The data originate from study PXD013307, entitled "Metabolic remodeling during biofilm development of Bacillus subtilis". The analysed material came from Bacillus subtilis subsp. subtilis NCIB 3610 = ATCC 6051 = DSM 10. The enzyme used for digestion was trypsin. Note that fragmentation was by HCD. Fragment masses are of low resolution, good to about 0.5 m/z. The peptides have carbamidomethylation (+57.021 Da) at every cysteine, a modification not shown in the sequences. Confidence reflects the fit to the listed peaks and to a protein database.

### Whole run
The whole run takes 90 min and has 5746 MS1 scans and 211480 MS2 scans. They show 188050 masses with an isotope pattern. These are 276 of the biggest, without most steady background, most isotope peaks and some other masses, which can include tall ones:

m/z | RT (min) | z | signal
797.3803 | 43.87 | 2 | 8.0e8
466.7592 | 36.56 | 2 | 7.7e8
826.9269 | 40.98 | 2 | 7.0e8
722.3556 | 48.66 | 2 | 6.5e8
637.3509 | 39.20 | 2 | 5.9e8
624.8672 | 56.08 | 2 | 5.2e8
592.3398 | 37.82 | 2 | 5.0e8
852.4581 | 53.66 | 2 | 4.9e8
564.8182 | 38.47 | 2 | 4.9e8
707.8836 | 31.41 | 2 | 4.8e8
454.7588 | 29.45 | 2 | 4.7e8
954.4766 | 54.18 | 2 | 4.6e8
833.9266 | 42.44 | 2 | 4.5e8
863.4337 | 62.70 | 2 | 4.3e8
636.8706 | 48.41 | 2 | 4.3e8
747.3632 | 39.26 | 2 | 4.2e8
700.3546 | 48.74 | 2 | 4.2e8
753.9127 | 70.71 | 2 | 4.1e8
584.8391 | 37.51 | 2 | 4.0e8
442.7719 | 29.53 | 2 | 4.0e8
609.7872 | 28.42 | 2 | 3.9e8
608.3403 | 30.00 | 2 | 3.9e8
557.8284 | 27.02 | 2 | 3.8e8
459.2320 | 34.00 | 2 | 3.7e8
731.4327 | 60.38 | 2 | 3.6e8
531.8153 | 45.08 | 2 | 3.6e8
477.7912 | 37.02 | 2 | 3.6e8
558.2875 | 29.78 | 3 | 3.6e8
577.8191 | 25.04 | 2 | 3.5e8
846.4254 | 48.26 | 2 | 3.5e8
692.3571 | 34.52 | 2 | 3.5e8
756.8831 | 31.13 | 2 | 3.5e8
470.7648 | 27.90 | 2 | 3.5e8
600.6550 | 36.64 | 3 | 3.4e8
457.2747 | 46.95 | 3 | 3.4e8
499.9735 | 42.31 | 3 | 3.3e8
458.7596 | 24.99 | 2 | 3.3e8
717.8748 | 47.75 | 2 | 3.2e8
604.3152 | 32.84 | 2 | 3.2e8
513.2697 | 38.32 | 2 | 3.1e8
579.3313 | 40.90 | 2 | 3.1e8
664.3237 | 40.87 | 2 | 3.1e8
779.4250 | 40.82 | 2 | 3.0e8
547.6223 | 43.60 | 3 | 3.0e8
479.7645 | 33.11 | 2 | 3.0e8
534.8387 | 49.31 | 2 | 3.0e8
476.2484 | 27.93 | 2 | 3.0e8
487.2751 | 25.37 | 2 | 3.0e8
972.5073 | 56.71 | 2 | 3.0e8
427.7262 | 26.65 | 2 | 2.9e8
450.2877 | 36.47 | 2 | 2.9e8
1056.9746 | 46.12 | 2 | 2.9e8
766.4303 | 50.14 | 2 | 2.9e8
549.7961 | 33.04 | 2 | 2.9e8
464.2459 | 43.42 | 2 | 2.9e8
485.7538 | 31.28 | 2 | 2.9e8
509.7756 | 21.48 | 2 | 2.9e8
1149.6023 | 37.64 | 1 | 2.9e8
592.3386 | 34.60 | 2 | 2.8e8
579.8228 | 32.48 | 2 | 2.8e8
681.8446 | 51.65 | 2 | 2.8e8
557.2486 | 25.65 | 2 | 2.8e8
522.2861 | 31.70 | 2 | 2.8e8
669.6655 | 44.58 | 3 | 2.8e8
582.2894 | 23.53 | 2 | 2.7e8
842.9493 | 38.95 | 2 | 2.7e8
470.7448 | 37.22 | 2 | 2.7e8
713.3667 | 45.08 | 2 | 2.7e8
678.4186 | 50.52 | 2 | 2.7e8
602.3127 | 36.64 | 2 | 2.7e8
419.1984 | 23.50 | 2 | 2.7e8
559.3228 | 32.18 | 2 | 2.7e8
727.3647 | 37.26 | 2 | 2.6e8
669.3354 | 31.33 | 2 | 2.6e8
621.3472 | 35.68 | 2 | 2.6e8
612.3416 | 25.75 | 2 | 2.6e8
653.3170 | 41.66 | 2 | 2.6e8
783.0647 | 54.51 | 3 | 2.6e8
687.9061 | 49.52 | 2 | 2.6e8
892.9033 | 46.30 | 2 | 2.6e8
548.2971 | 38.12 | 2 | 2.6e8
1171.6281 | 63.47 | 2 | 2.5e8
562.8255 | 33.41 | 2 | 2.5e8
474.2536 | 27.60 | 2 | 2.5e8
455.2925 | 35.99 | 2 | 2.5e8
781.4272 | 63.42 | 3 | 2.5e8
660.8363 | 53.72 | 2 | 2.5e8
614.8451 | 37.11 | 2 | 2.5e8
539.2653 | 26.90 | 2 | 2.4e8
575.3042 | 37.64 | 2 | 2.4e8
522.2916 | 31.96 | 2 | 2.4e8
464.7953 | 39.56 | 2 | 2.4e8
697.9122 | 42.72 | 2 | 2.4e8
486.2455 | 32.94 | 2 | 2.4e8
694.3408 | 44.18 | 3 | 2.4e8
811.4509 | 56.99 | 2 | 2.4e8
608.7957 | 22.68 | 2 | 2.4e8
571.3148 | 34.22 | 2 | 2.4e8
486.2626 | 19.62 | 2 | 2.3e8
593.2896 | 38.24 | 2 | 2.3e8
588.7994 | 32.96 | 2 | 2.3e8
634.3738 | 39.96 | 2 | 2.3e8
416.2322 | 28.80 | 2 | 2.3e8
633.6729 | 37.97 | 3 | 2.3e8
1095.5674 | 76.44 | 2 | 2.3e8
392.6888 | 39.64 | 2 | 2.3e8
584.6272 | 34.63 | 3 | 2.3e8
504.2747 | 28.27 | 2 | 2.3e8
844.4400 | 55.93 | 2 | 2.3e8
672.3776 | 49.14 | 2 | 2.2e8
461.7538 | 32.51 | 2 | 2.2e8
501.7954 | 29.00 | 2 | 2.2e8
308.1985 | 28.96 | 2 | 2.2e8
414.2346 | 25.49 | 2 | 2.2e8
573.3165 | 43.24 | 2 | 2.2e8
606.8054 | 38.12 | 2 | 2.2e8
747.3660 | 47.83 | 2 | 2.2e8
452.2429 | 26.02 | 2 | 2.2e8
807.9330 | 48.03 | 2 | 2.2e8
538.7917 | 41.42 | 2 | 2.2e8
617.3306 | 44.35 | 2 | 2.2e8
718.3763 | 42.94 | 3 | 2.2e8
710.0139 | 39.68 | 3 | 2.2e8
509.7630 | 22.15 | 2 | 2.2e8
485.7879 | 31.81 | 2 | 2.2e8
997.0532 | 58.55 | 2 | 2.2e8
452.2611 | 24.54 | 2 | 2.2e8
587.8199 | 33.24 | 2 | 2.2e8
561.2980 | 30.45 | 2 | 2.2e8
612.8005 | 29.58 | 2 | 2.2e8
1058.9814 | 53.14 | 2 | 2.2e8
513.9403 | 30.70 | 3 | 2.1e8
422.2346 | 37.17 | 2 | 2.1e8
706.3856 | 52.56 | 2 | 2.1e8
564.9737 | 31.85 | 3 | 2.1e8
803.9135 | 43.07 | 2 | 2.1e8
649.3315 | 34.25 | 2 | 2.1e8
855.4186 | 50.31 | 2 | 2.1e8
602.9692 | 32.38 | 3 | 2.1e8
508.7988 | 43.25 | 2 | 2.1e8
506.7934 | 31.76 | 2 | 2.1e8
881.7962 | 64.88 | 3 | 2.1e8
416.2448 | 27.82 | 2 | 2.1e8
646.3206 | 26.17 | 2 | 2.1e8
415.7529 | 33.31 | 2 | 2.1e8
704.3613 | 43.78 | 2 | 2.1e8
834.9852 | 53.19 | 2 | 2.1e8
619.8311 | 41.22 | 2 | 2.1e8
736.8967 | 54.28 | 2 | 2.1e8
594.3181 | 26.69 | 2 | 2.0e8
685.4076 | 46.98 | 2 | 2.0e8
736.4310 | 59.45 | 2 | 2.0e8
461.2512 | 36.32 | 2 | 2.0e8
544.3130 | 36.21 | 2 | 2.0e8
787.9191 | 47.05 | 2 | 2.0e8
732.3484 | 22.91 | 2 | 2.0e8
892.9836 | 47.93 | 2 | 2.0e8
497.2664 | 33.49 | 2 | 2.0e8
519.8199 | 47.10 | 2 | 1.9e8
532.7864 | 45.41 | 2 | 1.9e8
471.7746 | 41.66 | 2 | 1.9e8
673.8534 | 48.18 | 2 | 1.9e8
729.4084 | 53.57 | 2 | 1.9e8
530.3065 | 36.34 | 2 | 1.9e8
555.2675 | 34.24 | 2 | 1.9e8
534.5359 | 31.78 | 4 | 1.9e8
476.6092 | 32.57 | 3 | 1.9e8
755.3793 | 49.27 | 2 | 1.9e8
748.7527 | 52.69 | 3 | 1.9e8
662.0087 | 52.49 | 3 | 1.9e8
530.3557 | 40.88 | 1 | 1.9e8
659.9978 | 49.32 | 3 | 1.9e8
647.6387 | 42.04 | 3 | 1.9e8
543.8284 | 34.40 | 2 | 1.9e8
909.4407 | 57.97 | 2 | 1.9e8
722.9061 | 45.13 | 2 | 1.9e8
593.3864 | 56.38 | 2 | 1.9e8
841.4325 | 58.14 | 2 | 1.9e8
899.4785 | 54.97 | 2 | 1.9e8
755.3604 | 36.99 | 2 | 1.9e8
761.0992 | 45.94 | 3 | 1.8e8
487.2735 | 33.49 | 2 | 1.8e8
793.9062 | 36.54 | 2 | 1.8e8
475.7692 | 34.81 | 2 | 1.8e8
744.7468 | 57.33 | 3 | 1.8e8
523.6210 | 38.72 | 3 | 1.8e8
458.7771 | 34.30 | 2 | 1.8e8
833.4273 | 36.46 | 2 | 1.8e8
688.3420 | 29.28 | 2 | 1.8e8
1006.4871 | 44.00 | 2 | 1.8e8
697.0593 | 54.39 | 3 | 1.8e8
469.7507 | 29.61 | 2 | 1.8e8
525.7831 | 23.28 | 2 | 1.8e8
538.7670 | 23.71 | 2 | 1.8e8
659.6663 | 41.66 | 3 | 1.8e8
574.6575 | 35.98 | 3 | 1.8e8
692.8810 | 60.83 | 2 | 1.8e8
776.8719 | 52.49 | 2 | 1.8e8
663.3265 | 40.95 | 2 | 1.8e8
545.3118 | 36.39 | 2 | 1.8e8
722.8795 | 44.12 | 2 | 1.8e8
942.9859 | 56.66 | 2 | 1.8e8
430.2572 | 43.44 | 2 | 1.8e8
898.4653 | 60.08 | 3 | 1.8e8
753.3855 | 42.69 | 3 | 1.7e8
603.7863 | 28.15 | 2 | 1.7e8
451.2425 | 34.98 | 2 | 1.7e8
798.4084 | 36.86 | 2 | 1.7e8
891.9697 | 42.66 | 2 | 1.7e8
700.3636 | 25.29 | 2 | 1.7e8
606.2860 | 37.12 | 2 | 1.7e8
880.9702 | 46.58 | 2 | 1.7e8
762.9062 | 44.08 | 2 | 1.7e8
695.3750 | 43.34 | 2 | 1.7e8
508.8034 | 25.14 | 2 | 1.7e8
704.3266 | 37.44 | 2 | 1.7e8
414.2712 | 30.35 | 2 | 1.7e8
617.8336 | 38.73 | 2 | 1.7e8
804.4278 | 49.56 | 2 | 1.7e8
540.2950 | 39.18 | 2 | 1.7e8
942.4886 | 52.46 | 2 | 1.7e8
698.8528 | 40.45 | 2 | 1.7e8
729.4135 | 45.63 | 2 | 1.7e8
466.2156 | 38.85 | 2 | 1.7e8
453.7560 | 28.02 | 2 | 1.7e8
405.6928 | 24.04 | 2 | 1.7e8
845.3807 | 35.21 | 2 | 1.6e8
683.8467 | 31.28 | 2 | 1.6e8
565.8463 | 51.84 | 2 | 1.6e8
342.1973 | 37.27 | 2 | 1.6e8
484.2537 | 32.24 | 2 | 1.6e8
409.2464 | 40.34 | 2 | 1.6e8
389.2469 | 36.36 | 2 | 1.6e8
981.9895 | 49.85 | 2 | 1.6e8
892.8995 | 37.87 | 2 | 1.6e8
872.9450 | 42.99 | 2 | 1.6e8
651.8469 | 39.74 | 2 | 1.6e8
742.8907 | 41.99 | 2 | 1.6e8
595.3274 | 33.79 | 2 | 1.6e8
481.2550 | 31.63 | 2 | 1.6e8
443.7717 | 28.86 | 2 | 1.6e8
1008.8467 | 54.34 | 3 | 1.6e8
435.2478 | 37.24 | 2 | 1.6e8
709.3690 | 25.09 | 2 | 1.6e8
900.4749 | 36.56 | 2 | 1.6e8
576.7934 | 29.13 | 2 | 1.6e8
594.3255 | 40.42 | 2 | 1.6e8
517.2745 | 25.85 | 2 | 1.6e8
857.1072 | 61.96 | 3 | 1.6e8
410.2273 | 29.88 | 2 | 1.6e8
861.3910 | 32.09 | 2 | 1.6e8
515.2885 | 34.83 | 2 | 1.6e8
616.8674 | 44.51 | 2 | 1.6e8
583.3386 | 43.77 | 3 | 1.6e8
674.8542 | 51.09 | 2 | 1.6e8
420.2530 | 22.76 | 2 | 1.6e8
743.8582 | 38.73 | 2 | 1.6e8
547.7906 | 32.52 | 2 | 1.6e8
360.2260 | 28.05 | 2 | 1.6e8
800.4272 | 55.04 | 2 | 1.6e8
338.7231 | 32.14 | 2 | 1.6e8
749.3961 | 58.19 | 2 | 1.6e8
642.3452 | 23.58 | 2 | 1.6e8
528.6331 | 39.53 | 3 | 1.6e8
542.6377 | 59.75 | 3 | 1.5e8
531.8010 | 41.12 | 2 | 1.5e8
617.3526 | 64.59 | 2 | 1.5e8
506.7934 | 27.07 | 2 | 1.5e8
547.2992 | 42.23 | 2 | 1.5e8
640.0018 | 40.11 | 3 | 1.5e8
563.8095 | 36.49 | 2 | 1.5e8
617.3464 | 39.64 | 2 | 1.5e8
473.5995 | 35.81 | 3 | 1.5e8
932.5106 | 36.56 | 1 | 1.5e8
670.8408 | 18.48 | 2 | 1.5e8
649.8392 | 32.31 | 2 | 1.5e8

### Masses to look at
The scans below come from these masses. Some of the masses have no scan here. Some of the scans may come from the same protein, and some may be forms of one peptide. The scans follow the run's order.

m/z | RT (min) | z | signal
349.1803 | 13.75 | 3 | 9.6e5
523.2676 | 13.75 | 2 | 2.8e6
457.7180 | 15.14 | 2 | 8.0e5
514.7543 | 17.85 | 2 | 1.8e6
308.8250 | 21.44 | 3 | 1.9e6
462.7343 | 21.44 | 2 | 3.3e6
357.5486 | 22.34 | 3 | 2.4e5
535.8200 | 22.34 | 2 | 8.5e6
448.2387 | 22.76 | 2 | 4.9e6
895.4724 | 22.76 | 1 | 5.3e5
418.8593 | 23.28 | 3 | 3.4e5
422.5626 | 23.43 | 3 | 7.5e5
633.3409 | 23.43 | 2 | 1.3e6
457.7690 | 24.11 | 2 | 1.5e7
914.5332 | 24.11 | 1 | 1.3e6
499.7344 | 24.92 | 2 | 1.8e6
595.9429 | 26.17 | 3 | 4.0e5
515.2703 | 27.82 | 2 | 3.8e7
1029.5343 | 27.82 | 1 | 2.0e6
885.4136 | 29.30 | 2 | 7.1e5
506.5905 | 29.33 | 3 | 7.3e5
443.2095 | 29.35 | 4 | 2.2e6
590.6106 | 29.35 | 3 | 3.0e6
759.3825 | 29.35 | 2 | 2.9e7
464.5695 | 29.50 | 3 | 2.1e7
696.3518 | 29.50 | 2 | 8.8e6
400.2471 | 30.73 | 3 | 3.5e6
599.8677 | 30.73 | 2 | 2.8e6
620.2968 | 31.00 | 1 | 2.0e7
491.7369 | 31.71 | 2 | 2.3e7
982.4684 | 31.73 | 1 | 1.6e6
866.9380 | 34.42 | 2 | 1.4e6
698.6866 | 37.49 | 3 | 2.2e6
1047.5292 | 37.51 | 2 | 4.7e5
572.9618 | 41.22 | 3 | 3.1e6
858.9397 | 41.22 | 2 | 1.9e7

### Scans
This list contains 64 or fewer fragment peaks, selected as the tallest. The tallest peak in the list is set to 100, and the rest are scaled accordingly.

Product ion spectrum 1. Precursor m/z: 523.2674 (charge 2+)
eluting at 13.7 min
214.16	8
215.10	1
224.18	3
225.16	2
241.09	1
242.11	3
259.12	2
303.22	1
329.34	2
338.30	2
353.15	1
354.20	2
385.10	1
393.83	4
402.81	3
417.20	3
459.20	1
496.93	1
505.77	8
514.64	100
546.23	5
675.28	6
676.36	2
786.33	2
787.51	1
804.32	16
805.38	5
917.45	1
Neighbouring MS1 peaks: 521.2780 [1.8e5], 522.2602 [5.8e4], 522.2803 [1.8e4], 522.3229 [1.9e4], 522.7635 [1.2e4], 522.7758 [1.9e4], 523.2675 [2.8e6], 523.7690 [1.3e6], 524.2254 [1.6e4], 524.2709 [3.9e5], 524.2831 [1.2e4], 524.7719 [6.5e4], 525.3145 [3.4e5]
Fragment matches: a2 at 214.16, b2-18 at 224.18, b2 at 242.11, b3-18 at 353.15, y6-18^2+ at 393.83, y6^2+ at 402.81, y3 at 417.20, prec-18^2+ at 514.64, y4 at 546.23, y5 at 675.28, y5 M+1 at 676.36, y6-18 at 786.33, y6-18 M+1 at 787.51, y6 at 804.32, y6 M+1 at 805.38
Top hit: QIEEENKR
ID confidence: firm

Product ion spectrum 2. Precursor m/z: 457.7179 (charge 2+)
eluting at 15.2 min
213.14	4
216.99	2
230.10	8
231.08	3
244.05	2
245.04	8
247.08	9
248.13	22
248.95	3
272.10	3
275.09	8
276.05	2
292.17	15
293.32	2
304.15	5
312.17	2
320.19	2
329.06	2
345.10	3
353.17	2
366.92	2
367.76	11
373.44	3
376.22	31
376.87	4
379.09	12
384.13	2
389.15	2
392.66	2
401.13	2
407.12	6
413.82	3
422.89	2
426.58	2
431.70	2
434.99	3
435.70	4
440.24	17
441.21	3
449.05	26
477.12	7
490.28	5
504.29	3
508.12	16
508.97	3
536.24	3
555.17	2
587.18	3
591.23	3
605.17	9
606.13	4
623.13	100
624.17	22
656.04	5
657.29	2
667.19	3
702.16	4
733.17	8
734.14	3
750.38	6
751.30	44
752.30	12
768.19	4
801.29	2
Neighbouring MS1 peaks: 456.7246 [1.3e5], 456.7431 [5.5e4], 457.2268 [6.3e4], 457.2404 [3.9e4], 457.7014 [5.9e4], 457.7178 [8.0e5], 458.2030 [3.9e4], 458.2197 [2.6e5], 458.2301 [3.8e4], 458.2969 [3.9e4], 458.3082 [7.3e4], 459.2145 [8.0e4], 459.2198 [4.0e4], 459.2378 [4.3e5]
Fragment matches: y2-18 at 230.10, y2 at 248.13, b2-17 at 275.09, b2 at 292.17, y6^2+ at 376.22, y3 or a3 at 379.09, b3-18 at 389.15, b3 at 407.12, y4 at 508.12, y4 M+1 at 508.97, b4 at 536.24, y5-18 at 605.17, y5 at 623.13, y5 M+1 at 624.17, b5 at 667.19, y6 at 751.30, y6 M+1 at 752.30, b6 at 768.19
Top hit: YKDEMTK
ID confidence: firm

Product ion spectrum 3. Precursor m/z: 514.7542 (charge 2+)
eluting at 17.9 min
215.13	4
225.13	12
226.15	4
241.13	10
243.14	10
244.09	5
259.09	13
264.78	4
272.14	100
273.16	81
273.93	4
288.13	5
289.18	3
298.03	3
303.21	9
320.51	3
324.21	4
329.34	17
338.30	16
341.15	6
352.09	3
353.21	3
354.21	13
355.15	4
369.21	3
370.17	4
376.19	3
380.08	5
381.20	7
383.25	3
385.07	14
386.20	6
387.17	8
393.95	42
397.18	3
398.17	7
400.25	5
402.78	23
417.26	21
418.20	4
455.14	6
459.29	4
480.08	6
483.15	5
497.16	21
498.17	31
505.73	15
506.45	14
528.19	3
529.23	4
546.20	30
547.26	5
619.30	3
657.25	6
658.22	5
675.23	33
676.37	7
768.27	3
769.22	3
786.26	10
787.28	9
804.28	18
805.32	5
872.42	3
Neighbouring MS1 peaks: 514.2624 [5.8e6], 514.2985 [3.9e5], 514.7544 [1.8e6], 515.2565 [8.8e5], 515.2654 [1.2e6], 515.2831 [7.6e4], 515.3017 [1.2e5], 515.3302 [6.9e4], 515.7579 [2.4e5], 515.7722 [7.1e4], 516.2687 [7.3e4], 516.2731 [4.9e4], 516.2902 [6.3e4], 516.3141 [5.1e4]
Relative to scan 1, the neutral mass is about 17.03 Da lighter. The peaks in common include that scan's y3, y4, y5, y6 and y6^2+. Moved by the same mass: scan 1's b2 to 225.13.
Fragment matches: b2 at 225.13, y2 at 303.21, y5-18^2+ at 329.34, y5^2+ at 338.30, b3 at 354.21, b3 M+1 at 355.15, y3-17 at 400.25, y6^2+ at 402.78, y3 at 417.26, y3 M+1 at 418.20, b4 at 483.15, prec-18^2+ at 505.73, y4-18 at 528.19, y4-17 at 529.23, y4 at 546.20, y4 M+1 at 547.26, y5-18 at 657.25, y5 at 675.23, y5 M+1 at 676.37, y6 at 804.28, y6 M+1 at 805.32
Top hit: [Gln->pyro-Glu]-QIEEENKR
ID confidence: firm

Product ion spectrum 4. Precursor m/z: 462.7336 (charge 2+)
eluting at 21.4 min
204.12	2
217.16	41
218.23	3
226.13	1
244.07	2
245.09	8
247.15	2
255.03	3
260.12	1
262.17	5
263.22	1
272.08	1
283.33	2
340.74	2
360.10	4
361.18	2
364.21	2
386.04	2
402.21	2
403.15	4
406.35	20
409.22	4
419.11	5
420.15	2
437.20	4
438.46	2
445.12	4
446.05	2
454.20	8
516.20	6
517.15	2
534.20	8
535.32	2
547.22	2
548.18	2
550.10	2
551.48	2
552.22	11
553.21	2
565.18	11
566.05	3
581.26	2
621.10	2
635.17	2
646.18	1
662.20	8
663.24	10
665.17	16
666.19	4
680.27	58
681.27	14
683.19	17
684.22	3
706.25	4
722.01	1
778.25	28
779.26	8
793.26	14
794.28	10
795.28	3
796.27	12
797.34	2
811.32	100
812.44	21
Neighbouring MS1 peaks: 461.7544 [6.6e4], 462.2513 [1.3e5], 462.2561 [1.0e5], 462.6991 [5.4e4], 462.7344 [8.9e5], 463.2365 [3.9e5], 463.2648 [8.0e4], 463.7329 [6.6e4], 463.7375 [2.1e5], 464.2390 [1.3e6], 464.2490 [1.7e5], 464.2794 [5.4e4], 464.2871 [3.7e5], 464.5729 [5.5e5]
Fragment matches: a2 at 217.16, y2-18 at 244.07, y2 at 262.17, b3 at 360.10, y6^2+ at 406.35, y3 at 409.22, b4 at 516.20, b4 M+1 at 517.15, y4-17 at 548.18, y4 at 565.18, y4 M+1 at 566.05, y5-18 at 662.20, b5 at 663.24, y5 at 680.27, y5 M+1 at 681.27, b6 at 778.25, b6 M+1 at 779.26, y6-18 at 793.26, y6 at 811.32, y6 M+1 at 812.44
Top hit: IMDRFDK
ID confidence: firm

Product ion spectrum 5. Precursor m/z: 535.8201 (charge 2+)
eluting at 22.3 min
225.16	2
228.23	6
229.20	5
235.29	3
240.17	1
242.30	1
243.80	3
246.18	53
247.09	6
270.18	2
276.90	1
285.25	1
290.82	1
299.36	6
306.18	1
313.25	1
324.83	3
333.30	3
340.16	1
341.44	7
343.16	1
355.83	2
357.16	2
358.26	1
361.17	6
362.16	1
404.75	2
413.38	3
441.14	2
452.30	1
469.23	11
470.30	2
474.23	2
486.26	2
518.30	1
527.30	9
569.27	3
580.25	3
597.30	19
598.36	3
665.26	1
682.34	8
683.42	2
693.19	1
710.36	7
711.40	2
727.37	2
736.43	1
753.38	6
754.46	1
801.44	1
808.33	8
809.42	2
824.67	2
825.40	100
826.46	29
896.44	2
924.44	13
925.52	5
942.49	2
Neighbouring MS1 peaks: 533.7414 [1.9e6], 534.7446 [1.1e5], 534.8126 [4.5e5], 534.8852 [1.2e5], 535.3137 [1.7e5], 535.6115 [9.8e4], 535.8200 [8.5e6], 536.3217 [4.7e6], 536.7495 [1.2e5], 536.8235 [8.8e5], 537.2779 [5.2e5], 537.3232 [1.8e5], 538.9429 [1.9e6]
Fragment matches: y2 at 246.18, y3 at 361.17, y3 M+1 at 362.16, b4 at 469.23, b4 M+1 at 470.30, a5 at 569.27, b5-17 at 580.25, b5 at 597.30, b5 M+1 at 598.36, a6 at 682.34, b6 at 710.36, b6 M+1 at 711.40, b7-17 at 808.33, b7-17 M+1 at 809.42, b7 at 825.40, b7 M+1 at 826.46, b8 at 924.44, b8 M+1 at 925.52
Top hit: RLAQQIDVK
ID confidence: firm

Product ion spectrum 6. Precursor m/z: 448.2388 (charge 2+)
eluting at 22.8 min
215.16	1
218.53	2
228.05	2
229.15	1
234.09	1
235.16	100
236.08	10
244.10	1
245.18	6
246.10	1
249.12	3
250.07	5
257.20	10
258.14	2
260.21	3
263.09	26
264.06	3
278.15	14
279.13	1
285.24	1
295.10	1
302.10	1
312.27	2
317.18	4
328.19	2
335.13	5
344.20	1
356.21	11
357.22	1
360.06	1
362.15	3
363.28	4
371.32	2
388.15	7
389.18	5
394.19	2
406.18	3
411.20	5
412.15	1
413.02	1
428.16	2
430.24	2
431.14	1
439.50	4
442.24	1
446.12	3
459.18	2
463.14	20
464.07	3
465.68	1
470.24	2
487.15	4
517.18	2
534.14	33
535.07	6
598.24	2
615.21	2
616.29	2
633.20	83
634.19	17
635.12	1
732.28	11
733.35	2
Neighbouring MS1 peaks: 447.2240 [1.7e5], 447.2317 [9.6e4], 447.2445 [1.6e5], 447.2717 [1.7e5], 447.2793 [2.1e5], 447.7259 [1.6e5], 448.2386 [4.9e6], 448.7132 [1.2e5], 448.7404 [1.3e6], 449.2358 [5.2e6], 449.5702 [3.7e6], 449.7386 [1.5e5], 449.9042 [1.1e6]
Fragment matches: a2 at 235.16, b2-18 at 245.18, b2 at 263.09, y2 at 278.15, y6^2+ at 317.18, b3 at 362.15, y3-18 at 388.15, y3 at 406.18, y4-17 at 446.12, y4 at 463.14, y4 M+1 at 464.07, y5 at 534.14, y5 M+1 at 535.07, y6-17 at 616.29, y6 at 633.20, y6 M+1 at 634.19, y7 or b7-17 at 732.28
Top hit: YVVAGQMK
ID confidence: firm

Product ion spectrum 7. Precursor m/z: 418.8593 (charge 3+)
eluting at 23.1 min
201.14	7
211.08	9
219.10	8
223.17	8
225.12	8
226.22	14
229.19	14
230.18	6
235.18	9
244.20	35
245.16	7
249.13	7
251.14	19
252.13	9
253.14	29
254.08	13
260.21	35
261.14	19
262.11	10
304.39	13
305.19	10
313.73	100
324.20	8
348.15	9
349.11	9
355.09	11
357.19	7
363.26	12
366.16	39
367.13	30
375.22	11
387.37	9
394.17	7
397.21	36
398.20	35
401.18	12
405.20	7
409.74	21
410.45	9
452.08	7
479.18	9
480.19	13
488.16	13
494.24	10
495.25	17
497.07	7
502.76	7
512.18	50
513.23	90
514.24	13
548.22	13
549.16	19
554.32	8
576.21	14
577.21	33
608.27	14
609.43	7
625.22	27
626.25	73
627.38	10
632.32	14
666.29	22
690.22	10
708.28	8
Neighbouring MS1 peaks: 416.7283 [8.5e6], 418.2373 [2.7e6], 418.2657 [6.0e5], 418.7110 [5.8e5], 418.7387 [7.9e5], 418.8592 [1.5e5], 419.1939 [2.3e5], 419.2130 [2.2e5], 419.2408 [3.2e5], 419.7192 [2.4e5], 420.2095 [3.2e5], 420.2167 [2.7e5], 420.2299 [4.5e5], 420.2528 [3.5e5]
Fragment matches: a2 at 235.18, y2 at 244.20, b4^2+ at 253.14, a3 at 363.26, y4 at 488.16, y9^2+ at 554.32
Top hit: FDKNDFDEPK
ID confidence: good

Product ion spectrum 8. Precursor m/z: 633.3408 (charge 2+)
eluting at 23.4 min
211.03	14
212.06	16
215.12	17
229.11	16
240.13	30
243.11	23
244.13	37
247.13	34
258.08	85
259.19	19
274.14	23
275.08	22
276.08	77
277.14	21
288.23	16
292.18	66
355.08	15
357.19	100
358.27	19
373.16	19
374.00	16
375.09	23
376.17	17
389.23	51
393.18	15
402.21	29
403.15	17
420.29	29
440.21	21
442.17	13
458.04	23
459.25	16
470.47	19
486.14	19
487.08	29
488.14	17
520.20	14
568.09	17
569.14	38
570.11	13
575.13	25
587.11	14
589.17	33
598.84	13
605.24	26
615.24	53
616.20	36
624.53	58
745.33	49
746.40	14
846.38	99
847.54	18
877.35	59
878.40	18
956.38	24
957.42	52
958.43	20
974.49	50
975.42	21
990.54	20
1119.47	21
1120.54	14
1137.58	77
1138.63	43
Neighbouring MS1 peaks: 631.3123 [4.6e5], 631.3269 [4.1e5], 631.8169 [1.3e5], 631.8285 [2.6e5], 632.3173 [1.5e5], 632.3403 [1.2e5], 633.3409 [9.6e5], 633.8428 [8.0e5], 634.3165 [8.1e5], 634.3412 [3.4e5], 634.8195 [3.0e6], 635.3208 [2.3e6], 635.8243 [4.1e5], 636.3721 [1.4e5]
Fragment matches: b2-18 at 274.14, y2 at 276.08, y5^2+ at 288.23, b2 at 292.18, y7^2+ at 373.16, y3 at 389.23, b3-18 at 402.21, b3 at 420.29, y10^2+ at 569.14, y5 at 575.13, prec-18^2+ at 624.53, y7 at 745.33, y7 M+1 at 746.40, y8 at 846.38, y8 M+1 at 847.54, b8 at 877.35, b8 M+1 at 878.40, y9 at 974.49, y9 M+1 at 975.42, b9 at 990.54, b10 at 1119.47, y10 at 1137.58, y10 M+1 at 1138.63
Top hit: KYQTLGGEIEK
ID confidence: firm

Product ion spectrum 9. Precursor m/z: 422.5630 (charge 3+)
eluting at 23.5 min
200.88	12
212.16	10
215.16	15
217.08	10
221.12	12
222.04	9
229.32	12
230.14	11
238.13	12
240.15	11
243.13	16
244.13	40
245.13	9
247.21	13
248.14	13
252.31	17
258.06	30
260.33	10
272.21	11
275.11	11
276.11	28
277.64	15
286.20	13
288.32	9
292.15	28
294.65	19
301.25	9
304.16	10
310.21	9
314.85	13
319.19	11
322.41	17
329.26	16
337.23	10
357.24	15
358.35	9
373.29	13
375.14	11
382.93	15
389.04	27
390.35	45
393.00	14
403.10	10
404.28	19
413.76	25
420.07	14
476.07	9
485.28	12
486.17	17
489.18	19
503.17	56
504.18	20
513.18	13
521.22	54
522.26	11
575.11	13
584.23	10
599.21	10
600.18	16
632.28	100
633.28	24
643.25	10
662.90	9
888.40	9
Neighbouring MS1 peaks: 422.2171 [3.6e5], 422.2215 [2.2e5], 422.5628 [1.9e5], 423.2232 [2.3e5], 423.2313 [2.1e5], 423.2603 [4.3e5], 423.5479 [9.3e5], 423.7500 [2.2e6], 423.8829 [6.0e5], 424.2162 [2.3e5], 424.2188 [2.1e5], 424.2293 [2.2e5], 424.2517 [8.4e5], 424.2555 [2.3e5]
Same neutral mass as scan 8, in a different charge state and at about the same time. Recurring here: scan 8's b2, y2, y5^2+ and y7^2+.
Fragment matches: y2-18 at 258.06, b2-17 at 275.11, y2 at 276.11, y5^2+ at 288.32, b2 at 292.15, y7^2+ at 373.29, b4-18 at 503.17, b4 at 521.22, b4 M+1 at 522.26, y6 at 632.28, y6 M+1 at 633.28
Top hit: KYQTLGGEIEK
ID confidence: firm

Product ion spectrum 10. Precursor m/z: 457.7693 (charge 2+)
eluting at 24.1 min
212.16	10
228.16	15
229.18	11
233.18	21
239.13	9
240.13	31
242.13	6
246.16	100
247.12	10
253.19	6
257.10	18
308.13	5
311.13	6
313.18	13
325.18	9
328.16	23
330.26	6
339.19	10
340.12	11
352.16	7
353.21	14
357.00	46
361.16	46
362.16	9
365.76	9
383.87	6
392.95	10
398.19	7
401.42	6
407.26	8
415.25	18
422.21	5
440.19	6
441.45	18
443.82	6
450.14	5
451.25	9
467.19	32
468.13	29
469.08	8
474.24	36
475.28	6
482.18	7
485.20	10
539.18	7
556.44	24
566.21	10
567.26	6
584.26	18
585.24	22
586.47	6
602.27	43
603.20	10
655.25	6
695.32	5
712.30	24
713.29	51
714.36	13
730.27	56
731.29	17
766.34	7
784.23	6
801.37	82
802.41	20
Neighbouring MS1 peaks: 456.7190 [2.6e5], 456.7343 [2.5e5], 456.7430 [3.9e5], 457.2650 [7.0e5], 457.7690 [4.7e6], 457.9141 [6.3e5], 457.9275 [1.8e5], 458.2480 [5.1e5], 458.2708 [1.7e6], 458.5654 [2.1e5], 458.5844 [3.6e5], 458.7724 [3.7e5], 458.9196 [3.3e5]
Against scan 5, the neutral mass is about 156.10 Da lighter. Recurring here: scan 5's y2 and y3. Moved by the same mass: that scan's b4 to 313.18 (b3 here).
Fragment matches: y2-18 at 228.16, y2 at 246.16, b3 at 313.18, y3 at 361.16, y3 M+1 at 362.16, y6^2+ at 365.76, y4 at 474.24, y4 M+1 at 475.28, y5-18 at 584.26, y5-17 at 585.24, y5 at 602.27, y5 M+1 at 603.20, y6 at 730.27, y6 M+1 at 731.29, y7 at 801.37, y7 M+1 at 802.41
Top hit: LAQQIDVK
ID confidence: firm

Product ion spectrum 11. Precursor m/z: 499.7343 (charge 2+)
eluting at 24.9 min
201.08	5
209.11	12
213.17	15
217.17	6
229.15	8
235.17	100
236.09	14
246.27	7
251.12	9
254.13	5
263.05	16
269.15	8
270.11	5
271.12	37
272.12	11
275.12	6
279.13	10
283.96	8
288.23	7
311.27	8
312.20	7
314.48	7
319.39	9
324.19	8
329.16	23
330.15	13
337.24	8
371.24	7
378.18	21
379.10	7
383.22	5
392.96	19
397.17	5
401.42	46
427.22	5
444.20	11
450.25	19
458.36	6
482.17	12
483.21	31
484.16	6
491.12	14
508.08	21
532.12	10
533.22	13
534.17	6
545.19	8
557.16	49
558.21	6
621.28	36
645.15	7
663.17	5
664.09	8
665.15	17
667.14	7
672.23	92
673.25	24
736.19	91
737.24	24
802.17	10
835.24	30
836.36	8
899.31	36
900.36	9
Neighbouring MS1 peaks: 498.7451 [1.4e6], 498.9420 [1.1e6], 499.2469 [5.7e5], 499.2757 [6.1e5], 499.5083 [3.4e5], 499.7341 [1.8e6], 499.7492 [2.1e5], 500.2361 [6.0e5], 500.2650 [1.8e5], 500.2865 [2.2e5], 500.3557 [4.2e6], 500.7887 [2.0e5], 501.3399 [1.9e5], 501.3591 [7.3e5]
Fragment matches: a2 at 235.17, b2 at 263.05, b3 at 378.18, b3 M+1 at 379.10, y3 at 392.96, y7^2+ at 450.25, y4 at 508.08, y5 at 621.28, y6 at 736.19, y6 M+1 at 737.24, y7 at 899.31, y7 M+1 at 900.36
Top hit: VYDLDM[Oxidation]AR
ID confidence: firm

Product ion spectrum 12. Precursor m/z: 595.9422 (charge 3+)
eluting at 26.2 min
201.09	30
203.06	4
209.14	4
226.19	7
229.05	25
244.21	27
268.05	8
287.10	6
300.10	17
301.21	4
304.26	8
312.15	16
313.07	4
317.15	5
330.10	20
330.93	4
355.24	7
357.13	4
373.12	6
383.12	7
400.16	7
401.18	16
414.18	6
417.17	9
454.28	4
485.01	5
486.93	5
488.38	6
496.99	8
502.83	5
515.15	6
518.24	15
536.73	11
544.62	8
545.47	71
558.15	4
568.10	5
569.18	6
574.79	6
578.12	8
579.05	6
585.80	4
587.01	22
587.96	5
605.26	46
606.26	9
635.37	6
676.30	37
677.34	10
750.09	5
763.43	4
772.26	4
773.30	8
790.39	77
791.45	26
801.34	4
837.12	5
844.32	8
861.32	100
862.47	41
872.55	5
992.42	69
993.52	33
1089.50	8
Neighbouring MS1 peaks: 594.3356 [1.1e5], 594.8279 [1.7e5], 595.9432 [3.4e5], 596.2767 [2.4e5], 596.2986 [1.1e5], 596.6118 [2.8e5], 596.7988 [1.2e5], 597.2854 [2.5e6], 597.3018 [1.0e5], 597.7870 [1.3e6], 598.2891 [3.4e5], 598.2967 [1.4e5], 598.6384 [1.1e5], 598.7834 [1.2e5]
Fragment matches: y2-18 at 226.19, y2 at 244.21, y3-18 at 355.24, y3 at 373.12, y8^2+ at 496.99, y9-18^2+ at 545.47, y5 at 635.37, y13^2+ at 837.12, y8 at 992.42, y8 M+1 at 993.52, y9-18 at 1089.50
Top hit: IM[Oxidation]DRFDKNDFDEPK
ID confidence: firm

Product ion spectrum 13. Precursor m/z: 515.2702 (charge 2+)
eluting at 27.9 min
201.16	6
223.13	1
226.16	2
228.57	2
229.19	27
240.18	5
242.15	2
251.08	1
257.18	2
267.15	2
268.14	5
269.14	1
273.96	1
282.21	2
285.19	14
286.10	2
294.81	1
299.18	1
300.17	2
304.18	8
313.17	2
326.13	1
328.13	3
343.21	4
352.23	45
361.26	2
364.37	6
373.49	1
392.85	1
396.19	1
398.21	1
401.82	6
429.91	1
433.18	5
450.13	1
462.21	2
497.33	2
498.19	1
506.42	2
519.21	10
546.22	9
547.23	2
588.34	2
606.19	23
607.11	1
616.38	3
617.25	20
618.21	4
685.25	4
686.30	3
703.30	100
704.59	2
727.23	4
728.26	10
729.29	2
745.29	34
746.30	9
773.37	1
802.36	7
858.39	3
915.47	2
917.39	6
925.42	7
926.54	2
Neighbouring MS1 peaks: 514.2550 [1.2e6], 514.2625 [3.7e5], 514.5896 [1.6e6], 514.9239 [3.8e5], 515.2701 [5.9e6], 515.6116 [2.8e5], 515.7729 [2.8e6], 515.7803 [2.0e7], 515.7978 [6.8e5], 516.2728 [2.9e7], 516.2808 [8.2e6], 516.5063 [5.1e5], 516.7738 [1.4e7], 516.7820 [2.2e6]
Fragment matches: b3-17 at 268.14, b3 at 285.19, y2 at 304.18, y3 at 433.18, prec-18^2+ at 506.42, y4 at 546.22, y4 M+1 at 547.23, y5 at 617.25, y5 M+1 at 618.21, y6-17 at 728.26, y6-17 M+1 at 729.29, y6 at 745.29, y6 M+1 at 746.30, y7 at 858.39
Top hit: NGIQALEER
ID confidence: firm

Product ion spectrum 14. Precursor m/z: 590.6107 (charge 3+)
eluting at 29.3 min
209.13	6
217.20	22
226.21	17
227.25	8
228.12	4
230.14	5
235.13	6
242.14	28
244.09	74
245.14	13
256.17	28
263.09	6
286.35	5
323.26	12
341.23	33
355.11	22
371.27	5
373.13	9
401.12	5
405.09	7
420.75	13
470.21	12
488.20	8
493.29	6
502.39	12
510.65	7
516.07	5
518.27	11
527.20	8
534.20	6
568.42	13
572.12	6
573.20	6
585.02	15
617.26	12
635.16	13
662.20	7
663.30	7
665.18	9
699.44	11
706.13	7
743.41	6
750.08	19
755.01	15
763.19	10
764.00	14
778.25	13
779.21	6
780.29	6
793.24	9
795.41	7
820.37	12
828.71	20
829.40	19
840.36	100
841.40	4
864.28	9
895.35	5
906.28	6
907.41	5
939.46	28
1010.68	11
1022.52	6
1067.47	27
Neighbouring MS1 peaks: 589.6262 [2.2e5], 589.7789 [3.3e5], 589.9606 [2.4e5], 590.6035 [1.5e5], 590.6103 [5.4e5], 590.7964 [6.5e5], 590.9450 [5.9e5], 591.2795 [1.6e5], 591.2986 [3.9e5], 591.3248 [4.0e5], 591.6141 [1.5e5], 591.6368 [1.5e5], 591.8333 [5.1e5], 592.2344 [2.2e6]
Compared with scan 12, the neutral mass is about 15.99 Da lighter. Recurring here: that scan's y2, y3 and y5. Shifted by that mass, divided by the ion's charge: that scan's y13^2+ to 828.71.
Fragment matches: a2 at 217.20, y2 at 244.09, b8^3+ at 341.23, y3-18 at 355.11, y3 at 373.13, y4-18 at 470.21, y4 at 488.20, b8^2+ at 510.65, b4 at 516.07, b9^2+ at 568.42, y5-18 at 617.26, y5 at 635.16, b11^2+ at 699.44, y6 at 750.08, y12^2+ at 763.19, b12^2+ at 764.00, b6 at 778.25, b6 M+1 at 779.21, y13^2+ at 828.71, y7 at 864.28, b7 at 906.28
Top hit: IMDRFDKNDFDEPK
ID confidence: firm

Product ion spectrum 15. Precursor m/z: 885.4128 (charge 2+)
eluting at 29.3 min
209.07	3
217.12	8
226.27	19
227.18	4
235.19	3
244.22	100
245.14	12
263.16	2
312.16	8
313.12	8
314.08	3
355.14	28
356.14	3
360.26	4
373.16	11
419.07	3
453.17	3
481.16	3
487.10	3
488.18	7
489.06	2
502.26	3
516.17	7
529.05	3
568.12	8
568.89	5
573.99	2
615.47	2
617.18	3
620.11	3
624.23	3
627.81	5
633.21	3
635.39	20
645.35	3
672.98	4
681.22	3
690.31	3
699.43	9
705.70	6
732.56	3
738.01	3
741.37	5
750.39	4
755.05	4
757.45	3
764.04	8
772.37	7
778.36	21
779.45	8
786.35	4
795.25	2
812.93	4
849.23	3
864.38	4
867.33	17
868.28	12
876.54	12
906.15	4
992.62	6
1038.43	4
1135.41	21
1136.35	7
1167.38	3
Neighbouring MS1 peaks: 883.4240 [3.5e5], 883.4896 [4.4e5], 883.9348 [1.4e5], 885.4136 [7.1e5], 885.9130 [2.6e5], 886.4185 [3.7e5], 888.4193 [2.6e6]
Same neutral mass as scan 14, in a different charge state and at about the same time. Shared peaks include scan 14's b4, b6, b11^2+, y2, y3, y5 and y7.
Fragment matches: a2 at 217.12, y2-18 at 226.27, y2 at 244.22, y3-18 at 355.14, b3 at 360.26, y3 at 373.16, b4 at 516.17, y5 at 635.39, b5-18 at 645.35, b11^2+ at 699.43, b6 at 778.36, b6 M+1 at 779.45, y7 at 864.38, prec-18^2+ at 876.54, b9 at 1135.41, b9 M+1 at 1136.35
Top hit: IMDRFDKNDFDEPK
ID confidence: firm

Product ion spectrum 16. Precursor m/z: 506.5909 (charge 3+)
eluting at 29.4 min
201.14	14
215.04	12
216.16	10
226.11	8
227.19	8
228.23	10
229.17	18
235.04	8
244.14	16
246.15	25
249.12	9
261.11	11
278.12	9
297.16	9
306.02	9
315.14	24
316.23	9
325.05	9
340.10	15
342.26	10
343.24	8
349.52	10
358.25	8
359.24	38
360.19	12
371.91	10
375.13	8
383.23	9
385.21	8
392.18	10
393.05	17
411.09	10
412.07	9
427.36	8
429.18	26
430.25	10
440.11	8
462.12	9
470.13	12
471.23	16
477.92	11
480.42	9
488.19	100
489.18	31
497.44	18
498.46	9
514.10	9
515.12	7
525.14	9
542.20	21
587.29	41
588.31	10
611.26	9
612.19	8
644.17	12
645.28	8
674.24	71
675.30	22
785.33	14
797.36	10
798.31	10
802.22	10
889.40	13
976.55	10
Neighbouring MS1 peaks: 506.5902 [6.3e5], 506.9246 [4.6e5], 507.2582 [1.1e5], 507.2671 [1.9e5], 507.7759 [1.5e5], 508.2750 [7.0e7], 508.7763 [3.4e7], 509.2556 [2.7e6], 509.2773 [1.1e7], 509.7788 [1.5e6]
Fragment matches: y2 at 246.15, y3 at 359.24, y3 M+1 at 360.19, b4-18 at 411.09, b4 at 429.18, b4 M+1 at 430.25, y4-17 at 471.23, y4 at 488.19, y4 M+1 at 489.18, b5-17 at 525.14, b5 at 542.20, y5 at 587.29, y5 M+1 at 588.31, b6-18 at 611.26, y6 at 674.24, y6 M+1 at 675.30, y8 at 889.40, y9 at 976.55
Top hit: NAENISSQSVEIAR
ID confidence: firm

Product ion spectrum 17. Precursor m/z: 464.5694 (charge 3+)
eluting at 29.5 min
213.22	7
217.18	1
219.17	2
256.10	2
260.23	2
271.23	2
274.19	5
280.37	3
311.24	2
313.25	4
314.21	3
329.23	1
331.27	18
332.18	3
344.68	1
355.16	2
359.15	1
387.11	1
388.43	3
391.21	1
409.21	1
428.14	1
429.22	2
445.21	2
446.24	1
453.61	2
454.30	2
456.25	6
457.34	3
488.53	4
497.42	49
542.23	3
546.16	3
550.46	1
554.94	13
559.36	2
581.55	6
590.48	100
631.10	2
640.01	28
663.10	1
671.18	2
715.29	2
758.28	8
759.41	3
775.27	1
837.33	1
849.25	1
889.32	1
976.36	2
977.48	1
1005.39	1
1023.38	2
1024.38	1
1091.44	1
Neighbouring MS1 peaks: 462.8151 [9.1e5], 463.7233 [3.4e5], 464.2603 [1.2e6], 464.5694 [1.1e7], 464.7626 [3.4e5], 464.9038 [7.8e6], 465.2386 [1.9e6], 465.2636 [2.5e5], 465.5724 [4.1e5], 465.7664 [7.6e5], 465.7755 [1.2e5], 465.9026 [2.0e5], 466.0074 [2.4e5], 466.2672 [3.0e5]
Fragment matches: b2 at 213.22, a3 at 256.10, y4^2+ at 280.37, y2-18 at 313.25, y2 at 331.27, y6^2+ at 388.43, y3-17 at 429.22, y8^2+ at 497.42, y4-17 at 542.23, y9^2+ at 554.94, y10^2+ at 590.48, y11^2+ at 640.01, y6-17 at 758.28, y6-17 M+1 at 759.41
Top hit: LVADSMSELDRR
ID confidence: firm

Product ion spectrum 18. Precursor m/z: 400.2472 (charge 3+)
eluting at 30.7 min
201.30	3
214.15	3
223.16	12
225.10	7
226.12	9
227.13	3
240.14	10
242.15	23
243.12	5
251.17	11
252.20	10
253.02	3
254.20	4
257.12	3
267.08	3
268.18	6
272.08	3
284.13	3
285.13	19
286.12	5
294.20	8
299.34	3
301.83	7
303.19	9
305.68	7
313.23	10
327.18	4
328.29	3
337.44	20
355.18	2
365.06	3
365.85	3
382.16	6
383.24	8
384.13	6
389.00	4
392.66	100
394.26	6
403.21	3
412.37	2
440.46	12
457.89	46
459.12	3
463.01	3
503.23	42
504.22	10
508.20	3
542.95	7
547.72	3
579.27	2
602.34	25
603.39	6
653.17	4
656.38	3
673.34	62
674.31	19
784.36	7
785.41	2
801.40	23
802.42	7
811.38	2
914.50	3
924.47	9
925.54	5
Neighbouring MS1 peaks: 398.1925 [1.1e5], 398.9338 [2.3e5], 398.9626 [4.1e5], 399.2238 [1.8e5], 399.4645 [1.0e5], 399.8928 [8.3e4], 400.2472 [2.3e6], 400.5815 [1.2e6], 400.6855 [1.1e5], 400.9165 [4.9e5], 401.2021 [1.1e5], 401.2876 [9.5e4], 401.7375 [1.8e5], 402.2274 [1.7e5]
Fragment matches: a3 at 257.12, b3-18 at 267.08, b3 at 285.13, y5^2+ at 301.83, y2 at 303.19, y7-18^2+ or y7-17^2+ at 392.66, y8^2+ at 457.89, y4 at 503.23, y4 M+1 at 504.22, b5-18 at 508.20, y10^2+ at 542.95, b6-18 at 579.27, y5 at 602.34, y5 M+1 at 603.39, y6 at 673.34, y6 M+1 at 674.31, y7 at 801.40, y7 M+1 at 802.42, y8 at 914.50
Top hit: NGIIQAVTVKR
ID confidence: firm

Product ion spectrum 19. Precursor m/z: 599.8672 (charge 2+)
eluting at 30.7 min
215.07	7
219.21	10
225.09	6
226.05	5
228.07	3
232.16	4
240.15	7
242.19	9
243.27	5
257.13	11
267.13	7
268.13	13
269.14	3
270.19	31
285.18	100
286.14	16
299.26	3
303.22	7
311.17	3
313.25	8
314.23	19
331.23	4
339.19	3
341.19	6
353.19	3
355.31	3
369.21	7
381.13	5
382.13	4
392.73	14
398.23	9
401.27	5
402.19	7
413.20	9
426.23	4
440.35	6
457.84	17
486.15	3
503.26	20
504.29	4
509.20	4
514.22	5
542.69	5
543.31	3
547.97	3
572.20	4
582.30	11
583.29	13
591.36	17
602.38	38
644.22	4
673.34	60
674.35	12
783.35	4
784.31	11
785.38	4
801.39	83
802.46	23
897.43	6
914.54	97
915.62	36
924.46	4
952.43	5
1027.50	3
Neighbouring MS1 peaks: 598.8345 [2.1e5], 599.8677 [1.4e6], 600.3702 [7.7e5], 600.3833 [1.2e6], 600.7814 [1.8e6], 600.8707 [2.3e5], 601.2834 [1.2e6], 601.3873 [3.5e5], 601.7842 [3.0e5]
The same neutral mass as scan 18, in a different charge state and at about the same time. The peaks in common include that scan's y2, y4, y5, y6, y7, y8 and y8^2+.
Fragment matches: a3 at 257.13, b3-18 at 267.13, b3-17 at 268.13, b3 or y2-18 at 285.18, y2 at 303.22, b4-17 at 381.13, b4 at 398.23, y7^2+ at 401.27, y3 at 402.19, y8^2+ at 457.84, y4 at 503.26, y4 M+1 at 504.29, b5-17 at 509.20, y5 at 602.38, y6 at 673.34, y6 M+1 at 674.35, y7-18 at 783.35, y7 at 801.39, y7 M+1 at 802.46, y8-17 at 897.43, y8 at 914.54, y8 M+1 at 915.62
Top hit: NGIIQAVTVKR
ID confidence: firm

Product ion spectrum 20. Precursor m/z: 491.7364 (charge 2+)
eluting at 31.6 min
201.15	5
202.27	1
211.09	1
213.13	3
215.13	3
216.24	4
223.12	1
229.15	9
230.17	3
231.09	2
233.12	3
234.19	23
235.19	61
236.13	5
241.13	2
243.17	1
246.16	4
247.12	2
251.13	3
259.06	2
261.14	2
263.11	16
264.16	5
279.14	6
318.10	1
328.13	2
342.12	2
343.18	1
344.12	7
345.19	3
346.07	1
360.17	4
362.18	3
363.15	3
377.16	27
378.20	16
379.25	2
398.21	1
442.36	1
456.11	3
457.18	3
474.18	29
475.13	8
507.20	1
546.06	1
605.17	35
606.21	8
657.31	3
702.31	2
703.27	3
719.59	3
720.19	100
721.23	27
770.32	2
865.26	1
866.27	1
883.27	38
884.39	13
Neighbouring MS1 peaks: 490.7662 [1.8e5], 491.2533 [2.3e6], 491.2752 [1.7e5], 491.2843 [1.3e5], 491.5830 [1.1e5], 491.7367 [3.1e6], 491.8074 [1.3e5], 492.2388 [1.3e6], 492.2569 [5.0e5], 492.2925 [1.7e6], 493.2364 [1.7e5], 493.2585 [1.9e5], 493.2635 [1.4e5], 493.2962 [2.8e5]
Compared with scan 11, the neutral mass is about 16.00 Da lighter. Recurring here: that scan's b2. Moved by the same mass: scan 11's y3 to 377.16, y5 to 605.17, y6 to 720.19, y7 to 883.27.
Fragment matches: y2-17 at 229.15, a2 at 235.19, y2 at 246.16, b2 at 263.11, y3 at 377.16, y4-18 at 474.18, y4-18 M+1 at 475.13, y5 at 605.17, y6-17 at 703.27, y6 at 720.19, y6 M+1 at 721.23, y7 at 883.27, y7 M+1 at 884.39
Top hit: VYDLDMAR
ID confidence: firm

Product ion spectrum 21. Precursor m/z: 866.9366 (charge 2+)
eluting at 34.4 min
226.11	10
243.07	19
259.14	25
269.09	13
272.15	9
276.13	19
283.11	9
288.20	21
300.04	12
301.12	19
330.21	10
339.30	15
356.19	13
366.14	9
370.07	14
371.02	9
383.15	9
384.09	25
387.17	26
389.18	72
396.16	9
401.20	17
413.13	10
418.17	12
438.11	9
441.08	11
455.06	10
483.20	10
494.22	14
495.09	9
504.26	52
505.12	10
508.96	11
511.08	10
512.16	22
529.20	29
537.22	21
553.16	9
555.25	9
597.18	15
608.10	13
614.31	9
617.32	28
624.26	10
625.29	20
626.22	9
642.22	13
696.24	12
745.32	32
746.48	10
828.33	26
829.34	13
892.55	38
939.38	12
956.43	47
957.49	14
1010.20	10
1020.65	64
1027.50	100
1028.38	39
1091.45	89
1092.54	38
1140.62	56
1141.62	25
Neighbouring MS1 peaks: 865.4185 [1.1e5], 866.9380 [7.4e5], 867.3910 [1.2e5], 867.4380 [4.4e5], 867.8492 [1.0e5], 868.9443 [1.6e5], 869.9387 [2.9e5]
Fragment matches: a4 at 259.14, b4-18 at 269.09, y2 at 288.20, b5-18 at 383.15, b5-17 at 384.09, y3 at 389.18, b5 at 401.20, y4 at 504.26, y4 M+1 at 505.12, b6-17 at 512.16, b6 at 529.20, a7 at 614.31, y5 at 617.32, b7-18 at 624.26, b7-17 at 625.29, b7-17 M+1 at 626.22, b7 at 642.22, b8-17 at 696.24, y6 at 745.32, y6 M+1 at 746.48, y7 at 892.55, y8 at 1020.65, y9 at 1091.45, y9 M+1 at 1092.54
Top hit: AASGNQLAQM[Oxidation]QLDTLR
ID confidence: firm

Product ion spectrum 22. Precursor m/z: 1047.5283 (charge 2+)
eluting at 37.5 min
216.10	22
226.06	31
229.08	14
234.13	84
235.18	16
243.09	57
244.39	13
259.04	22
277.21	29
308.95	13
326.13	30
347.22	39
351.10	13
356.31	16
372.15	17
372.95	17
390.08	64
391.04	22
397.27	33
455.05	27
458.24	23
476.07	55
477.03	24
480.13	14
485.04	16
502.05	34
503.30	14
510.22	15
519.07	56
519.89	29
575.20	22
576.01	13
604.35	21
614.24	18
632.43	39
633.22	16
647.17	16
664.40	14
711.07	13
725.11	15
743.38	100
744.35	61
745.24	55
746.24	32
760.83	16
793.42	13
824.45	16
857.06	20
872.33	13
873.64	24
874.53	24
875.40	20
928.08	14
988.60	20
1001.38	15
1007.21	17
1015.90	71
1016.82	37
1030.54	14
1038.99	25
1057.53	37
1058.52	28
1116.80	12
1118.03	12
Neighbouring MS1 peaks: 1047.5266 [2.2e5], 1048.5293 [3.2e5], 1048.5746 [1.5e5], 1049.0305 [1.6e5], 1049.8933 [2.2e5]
Fragment matches: y2-18 at 216.10, b2-17 at 226.06, y2 at 234.13, b2 at 243.09, y3 at 347.22, b3-18 at 372.15, b3 at 390.08, b3 M+1 at 391.04, y4-18 at 458.24, y4 at 476.07, y4 M+1 at 477.03, b4-17 at 502.05, b4 at 519.07, y5 at 575.20, b5-18 at 614.24, y7 at 743.38, y7 M+1 at 744.35, y8 at 872.33, y10 at 1057.53, y10 M+1 at 1058.52
Top hit: NQM[Oxidation]ELLEYGKEPAVEISK
ID confidence: firm

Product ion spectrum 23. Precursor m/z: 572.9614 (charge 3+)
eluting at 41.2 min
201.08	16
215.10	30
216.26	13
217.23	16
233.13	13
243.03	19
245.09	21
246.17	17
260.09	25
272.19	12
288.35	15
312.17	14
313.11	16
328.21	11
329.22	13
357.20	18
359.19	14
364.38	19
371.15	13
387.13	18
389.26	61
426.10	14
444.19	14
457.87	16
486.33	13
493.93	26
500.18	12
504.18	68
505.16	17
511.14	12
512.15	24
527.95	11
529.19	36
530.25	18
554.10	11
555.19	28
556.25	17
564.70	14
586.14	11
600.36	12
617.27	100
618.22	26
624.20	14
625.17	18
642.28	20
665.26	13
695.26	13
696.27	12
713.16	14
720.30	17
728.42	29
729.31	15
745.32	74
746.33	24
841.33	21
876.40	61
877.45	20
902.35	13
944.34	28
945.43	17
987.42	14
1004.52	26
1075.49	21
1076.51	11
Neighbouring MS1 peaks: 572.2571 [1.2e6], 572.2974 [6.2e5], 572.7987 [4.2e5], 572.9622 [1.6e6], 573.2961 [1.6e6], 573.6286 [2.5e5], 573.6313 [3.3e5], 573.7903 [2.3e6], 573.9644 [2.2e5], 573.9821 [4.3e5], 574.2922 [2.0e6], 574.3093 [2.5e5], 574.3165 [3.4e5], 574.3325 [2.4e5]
Against scan 21, this peptide measures about 16.00 Da lighter. Recurring here: scan 21's b6, b7, y3, y4, y5 and y6. Shifted by that mass: that scan's y7 to 876.40, y8 to 1004.52, y9 to 1075.49.
Fragment matches: b8^2+ at 357.20, y3-18 at 371.15, y3 at 389.26, y4 at 504.18, y4 M+1 at 505.16, b6-18 at 511.14, b6-17 at 512.15, b6 at 529.19, y5 at 617.27, y5 M+1 at 618.22, b7-18 at 624.20, b7 at 642.28, b13^2+ at 665.26, b8-18 at 695.26, y6 at 745.32, y6 M+1 at 746.33, b9 at 841.33, y7 at 876.40, y7 M+1 at 877.45, y8 at 1004.52, y9 at 1075.49, y9 M+1 at 1076.51
Top hit: AASGNQLAQMQLDTLR
ID confidence: firm

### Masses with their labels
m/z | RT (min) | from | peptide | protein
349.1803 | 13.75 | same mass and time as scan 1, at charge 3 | QIEEENKR | yceH
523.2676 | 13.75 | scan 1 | QIEEENKR | yceH
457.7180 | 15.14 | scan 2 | YKDEMTK | yceH
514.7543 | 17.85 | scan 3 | [Gln->pyro-Glu]-QIEEENKR | yceH
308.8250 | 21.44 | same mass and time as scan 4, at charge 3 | IMDRFDK | yceH
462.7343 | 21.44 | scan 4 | IMDRFDK | yceH
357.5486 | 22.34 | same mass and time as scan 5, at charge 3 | RLAQQIDVK | yceH
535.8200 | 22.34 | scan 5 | RLAQQIDVK | yceH
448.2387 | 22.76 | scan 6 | YVVAGQMK | yceH
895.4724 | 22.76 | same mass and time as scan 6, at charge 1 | YVVAGQMK | yceH
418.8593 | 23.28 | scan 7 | FDKNDFDEPK | yceH
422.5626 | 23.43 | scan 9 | KYQTLGGEIEK | yceH
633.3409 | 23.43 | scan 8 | KYQTLGGEIEK | yceH
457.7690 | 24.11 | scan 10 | LAQQIDVK | yceH
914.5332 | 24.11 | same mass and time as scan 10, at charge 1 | LAQQIDVK | yceH
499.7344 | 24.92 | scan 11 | VYDLDM[Oxidation]AR | yceH
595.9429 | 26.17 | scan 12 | IM[Oxidation]DRFDKNDFDEPK | yceH
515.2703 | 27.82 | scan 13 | NGIQALEER | yceH
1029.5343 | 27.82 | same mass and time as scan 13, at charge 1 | NGIQALEER | yceH
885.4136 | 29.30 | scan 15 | IMDRFDKNDFDEPK | yceH
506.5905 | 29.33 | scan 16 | NAENISSQSVEIAR | yceH
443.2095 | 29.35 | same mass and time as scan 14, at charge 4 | IMDRFDKNDFDEPK | yceH
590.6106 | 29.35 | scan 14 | IMDRFDKNDFDEPK | yceH
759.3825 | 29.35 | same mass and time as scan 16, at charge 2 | NAENISSQSVEIAR | yceH
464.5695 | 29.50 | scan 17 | LVADSMSELDRR | yceH
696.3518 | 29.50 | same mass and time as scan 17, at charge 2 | LVADSMSELDRR | yceH
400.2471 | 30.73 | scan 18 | NGIIQAVTVKR | yceH
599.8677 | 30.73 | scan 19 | NGIIQAVTVKR | yceH
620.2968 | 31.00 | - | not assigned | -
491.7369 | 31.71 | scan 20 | VYDLDMAR | yceH
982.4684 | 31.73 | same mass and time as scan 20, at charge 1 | VYDLDMAR | yceH
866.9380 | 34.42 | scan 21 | AASGNQLAQM[Oxidation]QLDTLR | yceH
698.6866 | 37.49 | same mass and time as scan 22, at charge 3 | NQM[Oxidation]ELLEYGKEPAVEISK | yceH
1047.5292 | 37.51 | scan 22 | NQM[Oxidation]ELLEYGKEPAVEISK | yceH
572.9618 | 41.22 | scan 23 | AASGNQLAQMQLDTLR | yceH
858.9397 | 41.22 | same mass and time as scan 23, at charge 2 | AASGNQLAQMQLDTLR | yceH

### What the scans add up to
- Scans 1, 2, 3, 4, 5, 6, 7, 8, 9, 10, 11, 12, 13, 14, 15, 16, 17, 18, 19, 20, 21, 22 and 23: 16 peptides of Uncharacterized protein YceH (yceH, O34833). These scans cover residues 37-63, 90-103, 123-133, 141-147, 169-176, 191-223, 260-270, 273-284, 292-305 and 333-340 of its 363 residues.